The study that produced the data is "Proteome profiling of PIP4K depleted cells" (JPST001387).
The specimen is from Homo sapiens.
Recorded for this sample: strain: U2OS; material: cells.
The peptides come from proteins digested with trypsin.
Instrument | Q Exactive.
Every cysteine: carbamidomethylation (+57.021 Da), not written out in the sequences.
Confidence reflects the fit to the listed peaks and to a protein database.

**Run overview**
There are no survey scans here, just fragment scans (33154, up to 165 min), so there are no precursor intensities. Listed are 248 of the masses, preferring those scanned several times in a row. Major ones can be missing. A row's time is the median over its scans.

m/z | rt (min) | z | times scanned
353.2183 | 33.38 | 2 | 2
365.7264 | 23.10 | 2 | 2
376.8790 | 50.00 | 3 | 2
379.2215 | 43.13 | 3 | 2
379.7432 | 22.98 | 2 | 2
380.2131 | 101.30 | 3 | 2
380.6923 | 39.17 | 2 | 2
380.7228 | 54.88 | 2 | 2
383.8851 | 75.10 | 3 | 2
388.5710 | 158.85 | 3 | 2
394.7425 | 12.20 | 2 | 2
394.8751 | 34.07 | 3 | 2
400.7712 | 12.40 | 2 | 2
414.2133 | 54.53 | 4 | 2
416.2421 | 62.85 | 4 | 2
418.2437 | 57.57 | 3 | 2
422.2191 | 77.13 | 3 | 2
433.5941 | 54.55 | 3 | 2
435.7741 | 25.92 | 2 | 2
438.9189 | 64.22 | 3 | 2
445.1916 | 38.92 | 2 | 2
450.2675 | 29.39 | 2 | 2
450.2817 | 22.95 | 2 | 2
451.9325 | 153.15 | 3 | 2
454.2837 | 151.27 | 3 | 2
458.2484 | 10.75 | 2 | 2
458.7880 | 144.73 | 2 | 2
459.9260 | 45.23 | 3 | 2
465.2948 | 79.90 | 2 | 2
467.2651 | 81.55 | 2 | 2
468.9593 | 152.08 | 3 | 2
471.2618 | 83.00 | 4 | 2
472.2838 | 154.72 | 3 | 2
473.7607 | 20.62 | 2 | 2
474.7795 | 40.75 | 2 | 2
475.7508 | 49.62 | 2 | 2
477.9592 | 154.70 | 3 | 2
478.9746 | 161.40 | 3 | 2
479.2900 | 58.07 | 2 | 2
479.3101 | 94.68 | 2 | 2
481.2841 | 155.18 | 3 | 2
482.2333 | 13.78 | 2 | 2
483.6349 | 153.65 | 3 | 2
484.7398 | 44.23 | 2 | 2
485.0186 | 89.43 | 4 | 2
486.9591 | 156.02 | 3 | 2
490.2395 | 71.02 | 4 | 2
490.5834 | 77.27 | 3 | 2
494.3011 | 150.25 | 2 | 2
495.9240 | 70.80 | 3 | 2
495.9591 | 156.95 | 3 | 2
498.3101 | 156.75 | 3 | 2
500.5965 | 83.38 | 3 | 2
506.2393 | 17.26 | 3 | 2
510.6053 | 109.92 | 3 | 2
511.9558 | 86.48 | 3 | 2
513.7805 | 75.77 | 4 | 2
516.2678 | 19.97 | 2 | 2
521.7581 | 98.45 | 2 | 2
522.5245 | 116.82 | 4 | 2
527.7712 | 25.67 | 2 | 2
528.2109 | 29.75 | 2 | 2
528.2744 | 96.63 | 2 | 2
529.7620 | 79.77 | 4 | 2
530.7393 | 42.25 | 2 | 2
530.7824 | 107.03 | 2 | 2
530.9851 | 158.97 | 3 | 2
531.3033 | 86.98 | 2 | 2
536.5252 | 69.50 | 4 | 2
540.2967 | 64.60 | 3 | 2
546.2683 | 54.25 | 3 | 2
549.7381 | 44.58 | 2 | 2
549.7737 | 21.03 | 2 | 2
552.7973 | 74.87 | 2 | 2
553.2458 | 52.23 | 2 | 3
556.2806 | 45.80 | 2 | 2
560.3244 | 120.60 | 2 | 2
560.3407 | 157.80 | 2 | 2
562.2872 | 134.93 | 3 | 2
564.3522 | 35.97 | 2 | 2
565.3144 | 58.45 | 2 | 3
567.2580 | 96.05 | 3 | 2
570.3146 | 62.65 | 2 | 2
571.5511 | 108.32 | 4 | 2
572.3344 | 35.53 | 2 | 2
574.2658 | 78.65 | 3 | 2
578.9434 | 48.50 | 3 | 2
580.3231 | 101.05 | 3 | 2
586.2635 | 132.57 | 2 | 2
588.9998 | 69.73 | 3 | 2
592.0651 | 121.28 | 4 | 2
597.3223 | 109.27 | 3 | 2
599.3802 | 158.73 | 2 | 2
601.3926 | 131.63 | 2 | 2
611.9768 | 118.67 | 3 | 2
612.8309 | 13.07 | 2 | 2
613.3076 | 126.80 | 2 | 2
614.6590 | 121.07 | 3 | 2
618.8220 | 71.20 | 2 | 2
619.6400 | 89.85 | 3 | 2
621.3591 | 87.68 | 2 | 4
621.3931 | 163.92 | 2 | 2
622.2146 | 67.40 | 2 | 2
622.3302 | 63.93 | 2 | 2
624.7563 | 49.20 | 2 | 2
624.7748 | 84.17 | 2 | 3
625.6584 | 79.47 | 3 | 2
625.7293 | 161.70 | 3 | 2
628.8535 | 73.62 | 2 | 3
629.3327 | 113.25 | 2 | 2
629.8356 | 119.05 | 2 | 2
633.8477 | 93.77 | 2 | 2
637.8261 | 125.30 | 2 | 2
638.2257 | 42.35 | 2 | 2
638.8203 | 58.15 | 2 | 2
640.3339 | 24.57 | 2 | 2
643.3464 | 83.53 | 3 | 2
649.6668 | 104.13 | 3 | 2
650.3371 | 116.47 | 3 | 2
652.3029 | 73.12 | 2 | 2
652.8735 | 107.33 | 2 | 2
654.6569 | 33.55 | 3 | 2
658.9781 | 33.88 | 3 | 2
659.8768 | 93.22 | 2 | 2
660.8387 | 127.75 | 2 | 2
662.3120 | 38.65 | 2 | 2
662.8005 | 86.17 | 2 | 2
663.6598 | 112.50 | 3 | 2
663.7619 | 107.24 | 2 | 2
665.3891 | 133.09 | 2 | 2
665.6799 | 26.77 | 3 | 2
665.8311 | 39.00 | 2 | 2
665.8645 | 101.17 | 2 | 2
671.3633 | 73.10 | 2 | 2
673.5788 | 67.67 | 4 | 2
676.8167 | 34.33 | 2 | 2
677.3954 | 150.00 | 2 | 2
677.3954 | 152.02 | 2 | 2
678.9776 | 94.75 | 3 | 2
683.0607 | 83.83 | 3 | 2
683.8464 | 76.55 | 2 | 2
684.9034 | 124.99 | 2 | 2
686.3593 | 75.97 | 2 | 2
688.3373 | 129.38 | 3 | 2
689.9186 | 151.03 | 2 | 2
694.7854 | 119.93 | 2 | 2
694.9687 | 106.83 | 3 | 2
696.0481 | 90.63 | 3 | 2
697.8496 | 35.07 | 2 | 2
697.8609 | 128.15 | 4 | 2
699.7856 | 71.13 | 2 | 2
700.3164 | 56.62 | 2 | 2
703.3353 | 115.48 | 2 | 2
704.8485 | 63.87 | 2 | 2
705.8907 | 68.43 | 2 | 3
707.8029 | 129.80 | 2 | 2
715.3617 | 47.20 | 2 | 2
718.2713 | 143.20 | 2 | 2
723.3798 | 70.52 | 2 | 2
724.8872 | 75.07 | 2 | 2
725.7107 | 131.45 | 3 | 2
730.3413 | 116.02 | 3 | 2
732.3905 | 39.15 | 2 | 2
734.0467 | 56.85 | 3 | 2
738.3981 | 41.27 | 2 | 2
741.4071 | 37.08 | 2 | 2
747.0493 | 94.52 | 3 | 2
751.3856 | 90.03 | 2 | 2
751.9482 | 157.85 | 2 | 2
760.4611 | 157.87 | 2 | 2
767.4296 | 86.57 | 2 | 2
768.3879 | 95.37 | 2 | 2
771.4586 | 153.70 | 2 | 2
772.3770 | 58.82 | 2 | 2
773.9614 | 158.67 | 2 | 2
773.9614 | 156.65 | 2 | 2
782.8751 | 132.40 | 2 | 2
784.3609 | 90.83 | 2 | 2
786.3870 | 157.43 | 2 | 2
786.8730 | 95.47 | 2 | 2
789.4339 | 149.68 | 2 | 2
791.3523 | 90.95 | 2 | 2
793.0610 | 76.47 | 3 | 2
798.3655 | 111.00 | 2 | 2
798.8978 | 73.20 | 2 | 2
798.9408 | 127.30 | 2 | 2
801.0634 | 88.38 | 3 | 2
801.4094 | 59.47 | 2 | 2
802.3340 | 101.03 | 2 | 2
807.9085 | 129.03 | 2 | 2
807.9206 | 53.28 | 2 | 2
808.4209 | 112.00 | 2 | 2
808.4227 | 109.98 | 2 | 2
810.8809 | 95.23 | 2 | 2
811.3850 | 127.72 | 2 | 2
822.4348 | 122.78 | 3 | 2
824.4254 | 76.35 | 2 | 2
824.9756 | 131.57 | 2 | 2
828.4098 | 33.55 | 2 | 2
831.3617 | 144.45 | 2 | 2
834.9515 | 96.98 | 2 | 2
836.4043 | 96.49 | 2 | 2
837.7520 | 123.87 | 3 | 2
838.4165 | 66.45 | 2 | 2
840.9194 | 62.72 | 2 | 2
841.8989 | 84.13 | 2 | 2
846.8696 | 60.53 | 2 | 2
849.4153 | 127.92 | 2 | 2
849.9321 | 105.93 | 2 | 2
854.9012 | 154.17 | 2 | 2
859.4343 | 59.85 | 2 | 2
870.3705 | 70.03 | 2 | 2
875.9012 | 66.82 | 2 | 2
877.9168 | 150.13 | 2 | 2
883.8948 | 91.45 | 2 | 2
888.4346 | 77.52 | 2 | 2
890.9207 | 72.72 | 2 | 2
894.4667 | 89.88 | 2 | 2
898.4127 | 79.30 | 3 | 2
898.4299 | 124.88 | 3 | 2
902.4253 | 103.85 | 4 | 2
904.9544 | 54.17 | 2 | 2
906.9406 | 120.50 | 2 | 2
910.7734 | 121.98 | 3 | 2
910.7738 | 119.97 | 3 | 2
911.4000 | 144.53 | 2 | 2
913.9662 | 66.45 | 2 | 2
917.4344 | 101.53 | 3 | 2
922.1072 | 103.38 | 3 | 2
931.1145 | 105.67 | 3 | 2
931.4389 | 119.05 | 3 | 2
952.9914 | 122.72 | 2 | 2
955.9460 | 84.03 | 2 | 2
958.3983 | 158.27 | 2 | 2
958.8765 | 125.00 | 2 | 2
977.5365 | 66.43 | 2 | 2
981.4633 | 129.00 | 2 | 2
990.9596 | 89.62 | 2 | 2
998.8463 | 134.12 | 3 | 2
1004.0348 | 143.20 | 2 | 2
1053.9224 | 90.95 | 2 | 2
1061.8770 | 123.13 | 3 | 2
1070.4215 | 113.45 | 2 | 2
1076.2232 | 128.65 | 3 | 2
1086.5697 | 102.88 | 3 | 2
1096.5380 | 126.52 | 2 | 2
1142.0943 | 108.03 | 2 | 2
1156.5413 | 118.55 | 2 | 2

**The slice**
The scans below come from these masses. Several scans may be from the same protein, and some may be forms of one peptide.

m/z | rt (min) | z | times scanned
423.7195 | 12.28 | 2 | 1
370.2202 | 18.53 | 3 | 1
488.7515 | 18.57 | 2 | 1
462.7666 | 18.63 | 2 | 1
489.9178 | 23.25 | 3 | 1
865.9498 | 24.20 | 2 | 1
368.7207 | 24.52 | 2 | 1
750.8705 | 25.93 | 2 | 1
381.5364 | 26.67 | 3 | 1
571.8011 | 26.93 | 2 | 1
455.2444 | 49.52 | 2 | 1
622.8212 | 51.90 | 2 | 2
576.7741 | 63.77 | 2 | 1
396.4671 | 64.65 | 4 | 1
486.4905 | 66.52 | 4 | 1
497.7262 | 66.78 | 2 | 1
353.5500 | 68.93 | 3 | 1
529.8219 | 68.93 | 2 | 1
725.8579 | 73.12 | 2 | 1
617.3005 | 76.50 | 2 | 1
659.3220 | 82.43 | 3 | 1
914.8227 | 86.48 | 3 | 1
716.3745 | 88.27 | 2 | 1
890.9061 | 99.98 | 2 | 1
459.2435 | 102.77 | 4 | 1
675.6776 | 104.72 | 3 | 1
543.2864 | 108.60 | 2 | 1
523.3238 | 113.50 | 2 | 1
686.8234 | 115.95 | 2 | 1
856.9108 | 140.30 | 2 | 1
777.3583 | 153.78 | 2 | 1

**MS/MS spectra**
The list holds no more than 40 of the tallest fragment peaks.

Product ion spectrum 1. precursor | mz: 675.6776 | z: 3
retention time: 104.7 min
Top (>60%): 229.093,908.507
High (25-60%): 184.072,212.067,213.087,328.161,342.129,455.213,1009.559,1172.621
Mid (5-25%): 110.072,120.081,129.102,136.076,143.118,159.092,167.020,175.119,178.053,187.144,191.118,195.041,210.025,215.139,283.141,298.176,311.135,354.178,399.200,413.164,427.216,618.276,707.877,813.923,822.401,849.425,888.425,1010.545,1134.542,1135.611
What it could be:
#1 NNVAPDELYTPHSWLLR - 99%
Fragment assignments: 110.072: H immonium; 136.076: Y immonium; 159.092: W immonium; 175.119: y1; 212.067: b2-17; 213.087: int PD; 229.093: b2; 311.135: b3-17; 328.161: b3; 342.129: int PDE; 399.200: b4; 413.164: int APDE; 455.213: int PDEL; 618.276: int PDELY; 707.877: y11(2+); 813.923: y13(2+); 908.507: y7; 1009.559: y8; 1172.621: y9

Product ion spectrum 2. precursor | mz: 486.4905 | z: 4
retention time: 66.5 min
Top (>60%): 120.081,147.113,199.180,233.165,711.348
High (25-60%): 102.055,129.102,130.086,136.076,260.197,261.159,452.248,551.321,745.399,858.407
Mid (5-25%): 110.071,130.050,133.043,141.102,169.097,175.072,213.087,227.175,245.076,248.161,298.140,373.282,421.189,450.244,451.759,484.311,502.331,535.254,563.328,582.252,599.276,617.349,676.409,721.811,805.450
What it could be:
#1 DSLHEKFPDAGEDELLK - 99%
Fragment assignments: 102.055: E immonium; 110.071: H immonium; 120.081: F immonium; 129.102: y1-18; 130.086: y1-17; 147.113: y1; 175.072: a2; 260.197: y2; 298.140: b3-18; 373.282: y3; 484.311: y4-18; 502.331: y4; 535.254: b9(2+); 582.252: b5; 599.276: b11(2+); 617.349: y5

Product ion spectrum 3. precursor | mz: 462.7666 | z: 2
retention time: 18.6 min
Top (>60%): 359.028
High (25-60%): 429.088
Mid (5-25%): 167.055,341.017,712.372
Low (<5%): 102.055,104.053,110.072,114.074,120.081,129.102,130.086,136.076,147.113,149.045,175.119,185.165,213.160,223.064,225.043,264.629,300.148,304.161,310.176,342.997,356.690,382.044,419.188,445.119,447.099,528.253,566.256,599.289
What it could be:
#1 IVLAHSER - 80%
#2 something unlisted - 20%
Fragment assignments: 102.055: E immonium; 110.072: H immonium; 175.119: y1; 185.165: a2; 213.160: b2; 264.629: y4(2+); 300.148: y5(2+); 304.161: y2; 356.690: y6(2+); 528.253: y4; 599.289: y5; 712.372: y6

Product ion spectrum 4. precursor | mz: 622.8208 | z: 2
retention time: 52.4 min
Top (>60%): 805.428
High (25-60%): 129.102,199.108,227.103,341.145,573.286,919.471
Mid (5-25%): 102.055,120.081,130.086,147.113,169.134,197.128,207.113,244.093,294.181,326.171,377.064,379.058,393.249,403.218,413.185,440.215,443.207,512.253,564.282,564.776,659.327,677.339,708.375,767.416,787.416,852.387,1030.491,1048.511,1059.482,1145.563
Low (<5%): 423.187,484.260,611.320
What it could be:
#1 VPENPPSMVFK - 99%
Fragment assignments: 102.055: E immonium; 120.081: F immonium; 129.102: y1-18; 130.086: y1-17; 147.113: y1; 169.134: a2; 197.128: b2; 199.108: int PE-28; 227.103: int PE; 244.093: int EN; 294.181: y2; 326.171: b3; 341.145: int PEN; 393.249: y3; 403.218: y7(2+); 413.185: int PPSM; 423.187: b4-17; 440.215: b4; 512.253: int PPSMV; 564.282: y10-18(2+); 564.776: y10-17(2+); 573.286: y10(2+); 611.320: y5; 708.375: y6; 787.416: y7-18; 805.428: y7; 852.387: b8; 919.471: y8; 1048.511: y9; 1145.563: y10

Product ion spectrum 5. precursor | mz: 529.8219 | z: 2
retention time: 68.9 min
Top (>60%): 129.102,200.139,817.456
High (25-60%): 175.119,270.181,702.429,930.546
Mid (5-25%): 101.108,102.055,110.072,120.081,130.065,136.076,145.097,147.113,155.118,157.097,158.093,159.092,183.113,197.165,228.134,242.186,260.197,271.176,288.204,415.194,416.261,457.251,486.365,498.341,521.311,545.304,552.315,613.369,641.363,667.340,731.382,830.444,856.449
What it could be:
#1 KLDGFPLLR - 99%
Fragment assignments: 101.108: a1; 120.081: F immonium; 158.093: y1-17; 175.119: y1; 242.186: b2; 271.176: y2-17; 288.204: y2; 498.341: y4; 521.311: p-17(2+); 702.429: y6; 817.456: y7; 930.546: y8

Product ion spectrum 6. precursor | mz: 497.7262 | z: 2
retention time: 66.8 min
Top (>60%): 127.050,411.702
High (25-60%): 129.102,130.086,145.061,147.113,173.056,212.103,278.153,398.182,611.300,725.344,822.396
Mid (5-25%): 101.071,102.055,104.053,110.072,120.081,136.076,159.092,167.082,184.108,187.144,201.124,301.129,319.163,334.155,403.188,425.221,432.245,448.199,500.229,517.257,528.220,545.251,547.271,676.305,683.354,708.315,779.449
What it could be:
#1 GDPNWFMK - 99%
Fragment assignments: 104.053: M immonium; 120.081: F immonium; 129.102: y1-18; 130.086: y1-17; 145.061: a2; 147.113: y1; 159.092: W immonium; 173.056: b2; 184.108: int PN-28; 212.103: int PN; 278.153: y2; 301.129: int NW; 334.155: int WF; 398.182: int PNW; 403.188: y6-17(2+); 411.702: y6(2+); 425.221: y3; 448.199: int NWF; 545.251: int PNWF; 611.300: y4; 708.315: y5-17; 725.344: y5; 822.396: y6

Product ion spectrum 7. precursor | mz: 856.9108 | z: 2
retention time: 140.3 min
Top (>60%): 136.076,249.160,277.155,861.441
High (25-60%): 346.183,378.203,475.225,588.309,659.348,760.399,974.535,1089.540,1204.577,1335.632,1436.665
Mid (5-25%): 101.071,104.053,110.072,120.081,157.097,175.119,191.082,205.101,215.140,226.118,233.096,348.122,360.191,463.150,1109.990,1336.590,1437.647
What it could be:
#1 YLTMDDLTTALEGNR - 99%
Fragment assignments: 104.053: M immonium; 136.076: Y immonium; 175.119: y1; 205.101: int TM-28; 215.140: int LT; 233.096: int TM; 249.160: a2; 277.155: b2; 346.183: y3; 348.122: int TMD; 360.191: b3-18; 378.203: b3; 463.150: int TMDD; 475.225: y4; 588.309: y5; 659.348: y6; 760.399: y7; 861.441: y8; 974.535: y9; 1089.540: y10; 1204.577: y11; 1335.632: y12; 1436.665: y13

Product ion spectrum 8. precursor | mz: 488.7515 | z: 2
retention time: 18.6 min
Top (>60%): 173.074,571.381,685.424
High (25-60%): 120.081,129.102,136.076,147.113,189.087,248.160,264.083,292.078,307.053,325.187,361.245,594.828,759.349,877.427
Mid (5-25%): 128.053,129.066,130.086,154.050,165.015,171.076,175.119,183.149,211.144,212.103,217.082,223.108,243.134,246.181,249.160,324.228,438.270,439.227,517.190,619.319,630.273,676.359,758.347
What it could be:
#1 MCNPIITK - 99%
Fragment assignments: 129.102: y1-18; 130.086: y1-17; 147.113: y1; 248.160: y2; 264.083: a2; 292.078: b2; 324.228: int PII; 325.187: int NPI; 361.245: y3; 438.270: int NPII; 571.381: y5; 685.424: y6

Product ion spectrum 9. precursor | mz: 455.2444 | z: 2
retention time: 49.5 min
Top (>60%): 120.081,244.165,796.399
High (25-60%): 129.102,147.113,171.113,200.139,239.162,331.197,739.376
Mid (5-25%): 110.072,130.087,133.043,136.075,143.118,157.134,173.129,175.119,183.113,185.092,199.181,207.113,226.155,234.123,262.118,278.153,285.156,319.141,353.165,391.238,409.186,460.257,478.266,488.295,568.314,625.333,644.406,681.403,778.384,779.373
What it could be:
#1 LGNFFSPK - 99%
Fragment assignments: 120.081: F immonium; 129.102: y1-18; 130.087: y1-17; 143.118: a2; 147.113: y1; 171.113: b2; 185.092: int SP; 226.155: y2-18; 234.123: int NF-28; 244.165: y2; 262.118: int NF; 285.156: b3; 319.141: int GNF; 331.197: y3; 409.186: int NFF; 460.257: y4-18; 478.266: y4; 625.333: y5; 739.376: y6; 778.384: y7-18; 779.373: y7-17; 796.399: y7

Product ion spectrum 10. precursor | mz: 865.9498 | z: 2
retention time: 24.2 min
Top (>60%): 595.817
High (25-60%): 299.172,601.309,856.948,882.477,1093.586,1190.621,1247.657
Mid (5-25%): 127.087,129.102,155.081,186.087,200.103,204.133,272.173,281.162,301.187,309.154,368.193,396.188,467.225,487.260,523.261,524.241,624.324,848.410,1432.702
What it could be:
#1 QAVGGAGPPNPAINGSAPR - 99%
Fragment assignments: 127.087: int GP-28; 155.081: int GP; 186.087: int GGA; 200.103: b2; 272.173: y2; 281.162: b3-18; 299.172: b3; 309.154: int PPN; 396.188: b5-17; 467.225: b6-17; 487.260: y5; 523.261: b7-18; 524.241: b7-17; 595.817: y12(2+); 601.309: y6; 624.324: y13(2+); 856.948: p-18(2+); 882.477: y9; 1093.586: y11; 1190.621: y12; 1247.657: y13; 1432.702: y16

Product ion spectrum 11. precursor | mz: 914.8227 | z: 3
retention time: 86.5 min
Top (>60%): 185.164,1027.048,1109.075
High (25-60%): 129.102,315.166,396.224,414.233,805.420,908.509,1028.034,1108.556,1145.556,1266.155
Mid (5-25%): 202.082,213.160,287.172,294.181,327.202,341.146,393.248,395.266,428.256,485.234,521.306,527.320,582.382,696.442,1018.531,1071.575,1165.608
Compared with scan 4, the neutral mass is about 1497.82 Da heavier. Shared peaks include scan 4's y2, y3, y7 and y10.
What it could be:
#1 LVNSLYPDGSKPVKVPENPPSMVFK - 90%
Fragment assignments: 129.102: y1-18; 185.164: a2; 202.082: int NS; 213.160: b2; 294.181: y2; 315.166: int NSL; 327.202: b3; 341.146: int PEN; 393.248: y3; 396.224: b4-18; 414.233: b4; 485.234: int PDGSK; 527.320: b5; 805.420: y7; 1018.531: y19-17(2+); 1027.048: y19(2+); 1108.556: y20(2+); 1145.556: y10

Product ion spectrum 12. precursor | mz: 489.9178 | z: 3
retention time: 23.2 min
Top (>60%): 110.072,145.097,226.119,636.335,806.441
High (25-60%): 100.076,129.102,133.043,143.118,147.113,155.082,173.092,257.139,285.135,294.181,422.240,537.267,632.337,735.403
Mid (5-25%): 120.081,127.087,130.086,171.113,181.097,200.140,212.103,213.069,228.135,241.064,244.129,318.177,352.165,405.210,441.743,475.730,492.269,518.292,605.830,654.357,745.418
What it could be:
#1 CPNLTHLNLSGNK - 99%
Fragment assignments: 110.072: H immonium; 129.102: y1-18; 130.086: y1-17; 133.043: a1; 147.113: y1; 244.129: y2-17; 318.177: y3; 405.210: y4; 441.743: y8(2+); 475.730: b8(2+); 492.269: y9(2+); 518.292: y5; 605.830: y11(2+); 632.337: y6; 654.357: y12(2+); 745.418: y7
Further peaks fit a co-eluting peptide: ATAVVDGAFK, charge 2, m/z 489.77; its peaks: 173.092: b2; 294.181: y2; 422.240: y4; 537.267: y5; 636.335: y6; 735.403: y7; 806.441: y8

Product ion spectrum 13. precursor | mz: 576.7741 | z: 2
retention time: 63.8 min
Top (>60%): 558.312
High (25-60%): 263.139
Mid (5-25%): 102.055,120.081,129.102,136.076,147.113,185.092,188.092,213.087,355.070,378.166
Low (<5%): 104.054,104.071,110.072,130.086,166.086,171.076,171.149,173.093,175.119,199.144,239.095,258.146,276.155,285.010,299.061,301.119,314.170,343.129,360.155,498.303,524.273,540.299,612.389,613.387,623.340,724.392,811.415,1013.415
What it could be:
#1 [Gln->pyro-Glu]-QTESTSFLEK - 99%
Fragment assignments: 102.055: E immonium; 120.081: F immonium; 129.102: y1-18; 130.086: y1-17; 147.113: y1; 185.092: a2; 213.087: b2; 258.146: y2-18; 276.155: y2; 623.340: y5; 724.392: y6; 811.415: y7

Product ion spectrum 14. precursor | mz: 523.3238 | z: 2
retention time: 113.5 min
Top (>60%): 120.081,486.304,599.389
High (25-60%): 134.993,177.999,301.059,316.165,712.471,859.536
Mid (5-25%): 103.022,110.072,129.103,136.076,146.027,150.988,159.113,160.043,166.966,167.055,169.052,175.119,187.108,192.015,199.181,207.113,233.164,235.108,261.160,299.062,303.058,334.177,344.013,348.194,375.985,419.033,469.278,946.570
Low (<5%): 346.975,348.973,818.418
What it could be:
#1 VSFLLPTLR - 99%
Fragment assignments: 120.081: F immonium; 159.113: a2; 175.119: y1; 187.108: b2; 207.113: int SF-28; 233.164: int FL-28; 235.108: int SF; 261.160: int FL; 316.165: b3-18; 334.177: b3; 348.194: int SFL; 469.278: y4-17; 486.304: y4; 599.389: y5; 712.471: y6; 859.536: y7; 946.570: y8

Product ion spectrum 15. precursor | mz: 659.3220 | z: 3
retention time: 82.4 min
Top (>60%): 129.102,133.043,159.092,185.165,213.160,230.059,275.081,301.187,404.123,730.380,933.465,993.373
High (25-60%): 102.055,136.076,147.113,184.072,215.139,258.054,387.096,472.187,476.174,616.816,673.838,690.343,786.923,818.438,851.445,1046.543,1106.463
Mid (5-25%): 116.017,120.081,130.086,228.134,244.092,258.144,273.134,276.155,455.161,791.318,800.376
What it could be:
#1 CNEIINWLDKNQTAEK - 99%
Fragment assignments: 102.055: E immonium; 129.102: y1-18; 130.086: y1-17; 133.043: a1; 147.113: y1; 159.092: W immonium; 228.134: int IN; 244.092: int NE; 258.054: b2-17; 258.144: y2-18; 275.081: b2; 276.155: y2; 387.096: b3-17; 404.123: b3; 616.816: y10(2+); 673.838: y11(2+); 690.343: y6; 730.380: y12(2+); 786.923: y13(2+); 818.438: y7; 851.445: y14(2+); 933.465: y8; 1046.543: y9

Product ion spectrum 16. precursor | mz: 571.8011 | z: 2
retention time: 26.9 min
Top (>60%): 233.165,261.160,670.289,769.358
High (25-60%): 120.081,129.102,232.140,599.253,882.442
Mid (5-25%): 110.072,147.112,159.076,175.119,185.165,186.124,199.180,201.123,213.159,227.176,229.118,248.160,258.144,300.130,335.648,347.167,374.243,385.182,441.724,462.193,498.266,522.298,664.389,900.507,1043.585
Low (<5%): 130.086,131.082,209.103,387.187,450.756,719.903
What it could be:
#1 FLIVAHDDGR - 99%
Fragment assignments: 110.072: H immonium; 120.081: F immonium; 175.119: y1; 185.165: int IV-28; 199.180: int LI-28; 209.103: int AH; 213.159: int IV; 227.176: int LI; 232.140: y2; 233.165: a2; 261.160: b2; 300.130: y5(2+); 335.648: y6(2+); 347.167: y3; 374.243: b3; 385.182: y7(2+); 441.724: y8(2+); 462.193: y4; 498.266: y9(2+); 599.253: y5; 670.289: y6; 769.358: y7; 882.442: y8

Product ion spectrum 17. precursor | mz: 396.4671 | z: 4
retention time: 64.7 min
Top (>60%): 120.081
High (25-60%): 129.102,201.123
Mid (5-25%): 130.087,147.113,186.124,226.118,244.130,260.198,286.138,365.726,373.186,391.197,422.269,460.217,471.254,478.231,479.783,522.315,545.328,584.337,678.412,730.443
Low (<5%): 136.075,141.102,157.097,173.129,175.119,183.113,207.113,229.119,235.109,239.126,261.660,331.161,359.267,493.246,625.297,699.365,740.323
What it could be:
#1 DKFSFDLGKGEVIK - 99%
Fragment assignments: 120.081: F immonium; 129.102: y1-18; 130.087: y1-17; 147.113: y1; 186.124: int GK; 201.123: int DL-28; 207.113: int FS-28; 226.118: b2-18; 229.119: int DL; 235.109: int FS; 244.130: b2; 260.198: y2; 286.138: int DLG; 359.267: y3; 365.726: y7(2+); 373.186: b3-18; 391.197: b3; 422.269: y8(2+); 460.217: b4-18; 478.231: b4; 479.783: y9(2+); 545.328: y5; 625.297: b5; 730.443: y7; 740.323: b6

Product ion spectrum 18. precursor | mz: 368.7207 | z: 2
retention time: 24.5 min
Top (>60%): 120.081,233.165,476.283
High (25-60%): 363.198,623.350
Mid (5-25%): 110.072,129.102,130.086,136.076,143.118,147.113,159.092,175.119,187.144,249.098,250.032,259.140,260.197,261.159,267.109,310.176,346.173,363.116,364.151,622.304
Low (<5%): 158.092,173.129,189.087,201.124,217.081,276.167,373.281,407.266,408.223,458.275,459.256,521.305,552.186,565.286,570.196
What it could be:
#1 LSKFGGK - 95%
Fragment assignments: 120.081: F immonium; 129.102: y1-18; 130.086: y1-17; 147.113: y1; 173.129: a2; 201.124: b2; 261.159: y3; 408.223: y4; 458.275: b4-18; 459.256: b4-17; 476.283: b4; 623.350: y6

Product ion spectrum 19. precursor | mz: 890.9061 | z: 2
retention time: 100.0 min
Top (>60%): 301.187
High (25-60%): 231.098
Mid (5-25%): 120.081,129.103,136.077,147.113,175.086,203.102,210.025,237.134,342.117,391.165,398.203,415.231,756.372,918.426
What it could be:
#1 TEFDQEIDMGSLNPGK - 90%
Fragment assignments: 120.081: F immonium; 129.103: y1-18; 147.113: y1; 203.102: a2; 231.098: b2; 301.187: y3; 398.203: y4-17; 415.231: y4; 918.426: y9

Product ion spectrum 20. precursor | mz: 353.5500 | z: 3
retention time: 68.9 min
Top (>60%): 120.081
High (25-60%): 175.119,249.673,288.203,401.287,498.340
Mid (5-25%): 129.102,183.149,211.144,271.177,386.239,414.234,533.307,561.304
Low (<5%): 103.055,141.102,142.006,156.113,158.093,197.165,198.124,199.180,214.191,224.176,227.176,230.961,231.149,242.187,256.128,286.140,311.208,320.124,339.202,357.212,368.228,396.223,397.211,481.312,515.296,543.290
Same neutral mass as scan 5, at another charge and at about the same time. Shared peaks include that scan's b2, y1, y2 and y4.
What it could be:
#1 KLDGFPLLR - 99%
Fragment assignments: 120.081: F immonium; 158.093: y1-17; 175.119: y1; 183.149: int PL-28; 199.180: int LL-28; 211.144: int PL; 214.191: a2; 224.176: b2-18; 227.176: int LL; 242.187: b2; 249.673: y4(2+); 271.177: y2-17; 286.140: int LDG; 288.203: y2; 320.124: int DGF; 339.202: b3-18; 357.212: b3; 386.239: a4; 396.223: b4-18; 397.211: b4-17; 401.287: y3; 414.234: b4; 481.312: y4-17; 498.340: y4; 533.307: a5; 543.290: b5-18; 561.304: b5

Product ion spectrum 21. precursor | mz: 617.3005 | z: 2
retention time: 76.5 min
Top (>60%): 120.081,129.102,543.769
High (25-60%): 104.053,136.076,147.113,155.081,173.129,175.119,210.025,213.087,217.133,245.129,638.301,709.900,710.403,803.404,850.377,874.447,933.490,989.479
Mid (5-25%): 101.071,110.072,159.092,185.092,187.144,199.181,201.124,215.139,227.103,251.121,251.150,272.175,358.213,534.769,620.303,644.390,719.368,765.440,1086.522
What it could be:
#1 FPDAGEDELLK - 99%
Fragment assignments: 120.081: F immonium; 129.102: y1-18; 147.113: y1; 217.133: a2; 245.129: b2; 534.769: y10-18(2+); 543.769: y10(2+); 803.404: y7; 874.447: y8; 989.479: y9; 1086.522: y10

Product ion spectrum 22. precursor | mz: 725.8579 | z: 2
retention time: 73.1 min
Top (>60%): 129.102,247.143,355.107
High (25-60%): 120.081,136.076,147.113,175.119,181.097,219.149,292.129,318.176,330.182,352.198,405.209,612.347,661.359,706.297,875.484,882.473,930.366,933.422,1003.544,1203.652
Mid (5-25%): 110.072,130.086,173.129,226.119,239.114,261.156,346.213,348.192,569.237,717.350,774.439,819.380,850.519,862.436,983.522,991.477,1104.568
Against scan 12, the neutral mass is about 17.03 Da lighter. The peaks in common include that scan's y1, y3 and y4.
What it could be:
#1 CPN[Ammonia-loss]LTHLNLSGNK - 75%
#2 something unlisted - 25%
Fragment assignments: 110.072: H immonium; 129.102: y1-18; 130.086: y1-17; 147.113: y1; 261.156: y2; 318.176: y3; 352.198: int LTH; 355.107: b3; 405.209: y4; 569.237: b5; 706.297: b6; 717.350: p-17(2+); 819.380: b7; 882.473: y8; 933.422: b8; 983.522: y9

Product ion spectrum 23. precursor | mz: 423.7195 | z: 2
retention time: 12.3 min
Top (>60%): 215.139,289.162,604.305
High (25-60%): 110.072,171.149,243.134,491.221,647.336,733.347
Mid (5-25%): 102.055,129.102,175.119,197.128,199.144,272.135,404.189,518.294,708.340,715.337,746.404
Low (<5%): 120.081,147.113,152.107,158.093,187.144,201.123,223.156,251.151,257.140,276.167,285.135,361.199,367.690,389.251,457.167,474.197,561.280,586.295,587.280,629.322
What it could be:
#1 LELSDNR - 99%
Fragment assignments: 102.055: E immonium; 158.093: y1-17; 175.119: y1; 201.123: int LS; 215.139: a2; 243.134: b2; 272.135: y2-17; 289.162: y2; 404.189: y3; 474.197: y4-17; 491.221: y4; 586.295: y5-18; 587.280: y5-17; 604.305: y5; 715.337: y6-18; 733.347: y6

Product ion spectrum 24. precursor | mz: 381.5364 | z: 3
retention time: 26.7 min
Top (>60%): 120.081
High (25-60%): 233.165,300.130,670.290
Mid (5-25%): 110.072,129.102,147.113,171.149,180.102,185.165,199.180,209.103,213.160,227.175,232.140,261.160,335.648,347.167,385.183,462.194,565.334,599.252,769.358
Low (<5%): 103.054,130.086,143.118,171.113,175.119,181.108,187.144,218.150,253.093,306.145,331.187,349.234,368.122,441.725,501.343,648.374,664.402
Same neutral mass as scan 16, in a different charge state and at about the same time. Shared peaks include that scan's y4, y5, y5(2+), y6, y6(2+), y7, y7(2+) and y8(2+).
What it could be:
#1 FLIVAHDDGR - 99%
Fragment assignments: 110.072: H immonium; 120.081: F immonium; 143.118: int VA-28; 171.113: int VA; 175.119: y1; 181.108: int AH-28; 185.165: int IV-28; 199.180: int LI-28; 209.103: int AH; 213.160: int IV; 227.175: int LI; 232.140: y2; 233.165: a2; 253.093: int HD; 261.160: b2; 300.130: y5(2+); 335.648: y6(2+); 347.167: y3; 368.122: int HDD; 385.183: y7(2+); 441.725: y8(2+); 462.194: y4; 599.252: y5; 670.290: y6; 769.358: y7

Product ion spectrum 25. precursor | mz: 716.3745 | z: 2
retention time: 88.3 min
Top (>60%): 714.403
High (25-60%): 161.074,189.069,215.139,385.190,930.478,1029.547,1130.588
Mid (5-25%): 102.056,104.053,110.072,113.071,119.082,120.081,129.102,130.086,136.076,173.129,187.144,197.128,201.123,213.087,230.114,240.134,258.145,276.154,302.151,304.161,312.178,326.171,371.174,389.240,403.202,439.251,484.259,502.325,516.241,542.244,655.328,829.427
What it could be:
#1 GMITVTDPDLIEK - 99%
Fragment assignments: 102.056: E immonium; 104.053: M immonium; 129.102: y1-18; 130.086: y1-17; 161.074: a2; 173.129: int TV-28; 187.144: int IT-28; 189.069: b2; 197.128: int IT-18; 201.123: int TV; 213.087: int DP; 215.139: int IT; 258.145: y2-18; 276.154: y2; 302.151: b3; 326.171: int PDL; 385.190: b4-18; 389.240: y3; 403.202: b4; 484.259: b5-18; 502.325: y4; 714.403: y6; 829.427: y7; 930.478: y8; 1029.547: y9; 1130.588: y10

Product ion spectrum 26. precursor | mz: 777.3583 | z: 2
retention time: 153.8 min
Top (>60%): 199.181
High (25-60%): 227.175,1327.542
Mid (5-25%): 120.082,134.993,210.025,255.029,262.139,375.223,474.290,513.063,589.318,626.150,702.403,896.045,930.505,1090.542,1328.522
What it could be:
#1 IISQNCCSAPAGLY - 60%
#2 something unlisted - 40%
Fragment assignments: 199.181: a2; 227.175: b2; 1327.542: y12

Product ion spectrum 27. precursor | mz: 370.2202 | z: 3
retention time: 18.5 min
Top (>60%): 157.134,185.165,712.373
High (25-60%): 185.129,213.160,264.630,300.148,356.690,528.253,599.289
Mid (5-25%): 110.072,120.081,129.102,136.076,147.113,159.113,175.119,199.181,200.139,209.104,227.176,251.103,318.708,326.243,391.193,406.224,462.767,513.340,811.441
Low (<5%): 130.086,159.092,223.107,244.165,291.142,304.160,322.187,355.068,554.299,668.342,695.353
What it could be:
#1 ALIVLAHSER - 99%
Fragment assignments: 110.072: H immonium; 157.134: a2; 175.119: y1; 185.129: b2; 185.165: int IV-28; 199.181: int LI-28; 209.104: int AH; 213.160: int IV; 227.176: int LI; 264.630: y4(2+); 291.142: y5-18(2+); 300.148: y5(2+); 304.160: y2; 322.187: int LAH; 326.243: int LIV; 356.690: y6(2+); 391.193: y3; 406.224: y7(2+); 462.767: y8(2+); 528.253: y4; 599.289: y5; 695.353: y6-17; 712.373: y6; 811.441: y7

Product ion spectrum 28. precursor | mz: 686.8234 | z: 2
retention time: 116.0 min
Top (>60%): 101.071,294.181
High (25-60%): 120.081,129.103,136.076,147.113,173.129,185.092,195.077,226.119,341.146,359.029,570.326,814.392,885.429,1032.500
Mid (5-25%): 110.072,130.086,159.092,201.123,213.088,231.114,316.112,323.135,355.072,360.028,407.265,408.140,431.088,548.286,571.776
What it could be:
#1 DPQFAEDYIFK - 99%
Fragment assignments: 101.071: Q immonium; 120.081: F immonium; 129.103: y1-18; 130.086: y1-17; 136.076: Y immonium; 147.113: y1; 185.092: a2; 195.077: b2-18; 213.088: b2; 226.119: int PQ; 294.181: y2; 316.112: int AED; 323.135: b3-18; 341.146: b3; 407.265: y3; 408.140: int EDY; 570.326: y4; 571.776: y9-18(2+); 814.392: y6; 885.429: y7; 1032.500: y8

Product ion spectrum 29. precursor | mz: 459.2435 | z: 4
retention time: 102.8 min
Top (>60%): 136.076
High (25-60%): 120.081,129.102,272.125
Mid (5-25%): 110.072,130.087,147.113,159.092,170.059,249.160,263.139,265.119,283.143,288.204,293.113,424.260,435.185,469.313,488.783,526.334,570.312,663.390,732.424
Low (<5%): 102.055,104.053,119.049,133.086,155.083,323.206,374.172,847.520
What it could be:
#1 DGVYFLYEALHGPPKK - 99%
Fragment assignments: 102.055: E immonium; 110.072: H immonium; 120.081: F immonium; 129.102: y1-18; 130.087: y1-17; 136.076: Y immonium; 147.113: y1; 155.083: int GP; 263.139: int VY; 265.119: int YE-28; 272.125: b3; 293.113: int YE; 323.206: int PPK; 424.260: y8(2+); 435.185: b4; 469.313: y4; 488.783: y9(2+); 526.334: y5; 570.312: y10(2+); 663.390: y6; 847.520: y8

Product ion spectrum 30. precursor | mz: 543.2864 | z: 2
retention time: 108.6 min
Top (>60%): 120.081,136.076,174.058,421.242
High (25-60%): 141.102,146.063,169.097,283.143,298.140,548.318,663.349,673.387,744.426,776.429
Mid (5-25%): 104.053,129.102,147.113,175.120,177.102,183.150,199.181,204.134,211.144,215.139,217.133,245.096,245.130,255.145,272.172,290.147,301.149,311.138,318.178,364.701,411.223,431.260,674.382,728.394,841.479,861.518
What it could be:
#1 [Acetyl]-MAPAEILNGK - 99%
Fragment assignments: 104.053: M immonium; 129.102: y1-18; 146.063: a1; 147.113: y1; 174.058: b1; 204.134: y2; 245.096: b2; 298.140: int PAE; 301.149: y3-17; 318.178: y3; 411.223: int PAEI; 421.242: y8(2+); 431.260: y4; 673.387: y6; 744.426: y7; 841.479: y8

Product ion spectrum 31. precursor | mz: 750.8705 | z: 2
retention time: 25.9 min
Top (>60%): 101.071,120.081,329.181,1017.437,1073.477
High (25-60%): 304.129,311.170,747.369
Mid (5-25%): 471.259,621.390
What it could be:
#1 LSQVPDNPPDYQK - 90%
Fragment assignments: 101.071: Q immonium; 311.170: b3-18; 329.181: b3; 747.369: y6; 1073.477: y9

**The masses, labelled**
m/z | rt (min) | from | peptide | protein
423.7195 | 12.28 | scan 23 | LELSDNR | ANP32A
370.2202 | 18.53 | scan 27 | ALIVLAHSER | NQO1
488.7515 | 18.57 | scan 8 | MCNPIITK | HSPA1L
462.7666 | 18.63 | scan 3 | IVLAHSER (uncertain) | NQO1, if the peptide is right
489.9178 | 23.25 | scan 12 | CPNLTHLNLSGNK | ANP32A
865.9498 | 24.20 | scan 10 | QAVGGAGPPNPAINGSAPR | SHC1
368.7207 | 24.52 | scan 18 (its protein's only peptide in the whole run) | LSKFGGK | TBC1D2 (rests on one peptide)
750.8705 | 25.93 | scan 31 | LSQVPDNPPDYQK | LSS
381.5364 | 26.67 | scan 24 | FLIVAHDDGR | FSCN1
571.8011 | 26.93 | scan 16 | FLIVAHDDGR | FSCN1
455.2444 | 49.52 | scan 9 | LGNFFSPK | IQGAP1
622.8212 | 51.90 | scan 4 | VPENPPSMVFK | TAGLN
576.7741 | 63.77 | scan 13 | [Gln->pyro-Glu]-QTESTSFLEK | PSMA6
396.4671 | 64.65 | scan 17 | DKFSFDLGKGEVIK | FKBP4
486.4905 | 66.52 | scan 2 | DSLHEKFPDAGEDELLK | IQGAP1
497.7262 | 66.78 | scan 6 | GDPNWFMK | TAGLN
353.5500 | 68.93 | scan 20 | KLDGFPLLR | SNRPA1
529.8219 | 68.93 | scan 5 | KLDGFPLLR | SNRPA1
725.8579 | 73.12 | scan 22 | CPN[Ammonia-loss]LTHLNLSGNK (uncertain) | ANP32A, if the peptide is right
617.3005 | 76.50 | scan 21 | FPDAGEDELLK | IQGAP1
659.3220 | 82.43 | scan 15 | CNEIINWLDKNQTAEK | HSPA8
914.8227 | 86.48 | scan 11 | LVNSLYPDGSKPVKVPENPPSMVFK | TAGLN
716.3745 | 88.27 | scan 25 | GMITVTDPDLIEK | UBA6
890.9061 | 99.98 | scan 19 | TEFDQEIDMGSLNPGK | HK2
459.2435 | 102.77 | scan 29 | DGVYFLYEALHGPPKK | ADSS2
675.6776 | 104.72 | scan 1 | NNVAPDELYTPHSWLLR | LSS
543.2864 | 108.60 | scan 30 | [Acetyl]-MAPAEILNGK | MTHFD1
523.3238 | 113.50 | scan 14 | VSFLLPTLR | LRWD1
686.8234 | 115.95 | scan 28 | DPQFAEDYIFK | XRN2
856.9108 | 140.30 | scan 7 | YLTMDDLTTALEGNR | BCAT1
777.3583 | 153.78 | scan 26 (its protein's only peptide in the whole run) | IISQNCCSAPAGLY (uncertain) | ACOXL, if the peptide is right (rests on one peptide)

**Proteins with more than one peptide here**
- Scans 1 and 31: 2 peptides of Lanosterol synthase (LSS, P48449). These scans cover residues 278-294 and 420-432 of its 732 residues.
- Scans 2, 9 and 21: 3 peptides of Ras GTPase-activating-like protein IQGAP1 (IQGAP1, P46940). These scans cover residues 81-88 and 1169-1185 of its 1657 residues.
- Scans 4, 6 and 11: 3 peptides of Transgelin (TAGLN, Q01995). These scans cover residues 65-89 and 147-154 of its 201 residues.
- Scans 12 and 23: 2 peptides of Acidic leucine-rich nuclear phosphoprotein 32 family member A (ANP32A, P39687). These scans cover residues 69-75 and 87-99 of its 249 residues. Scan 22 may belong here too.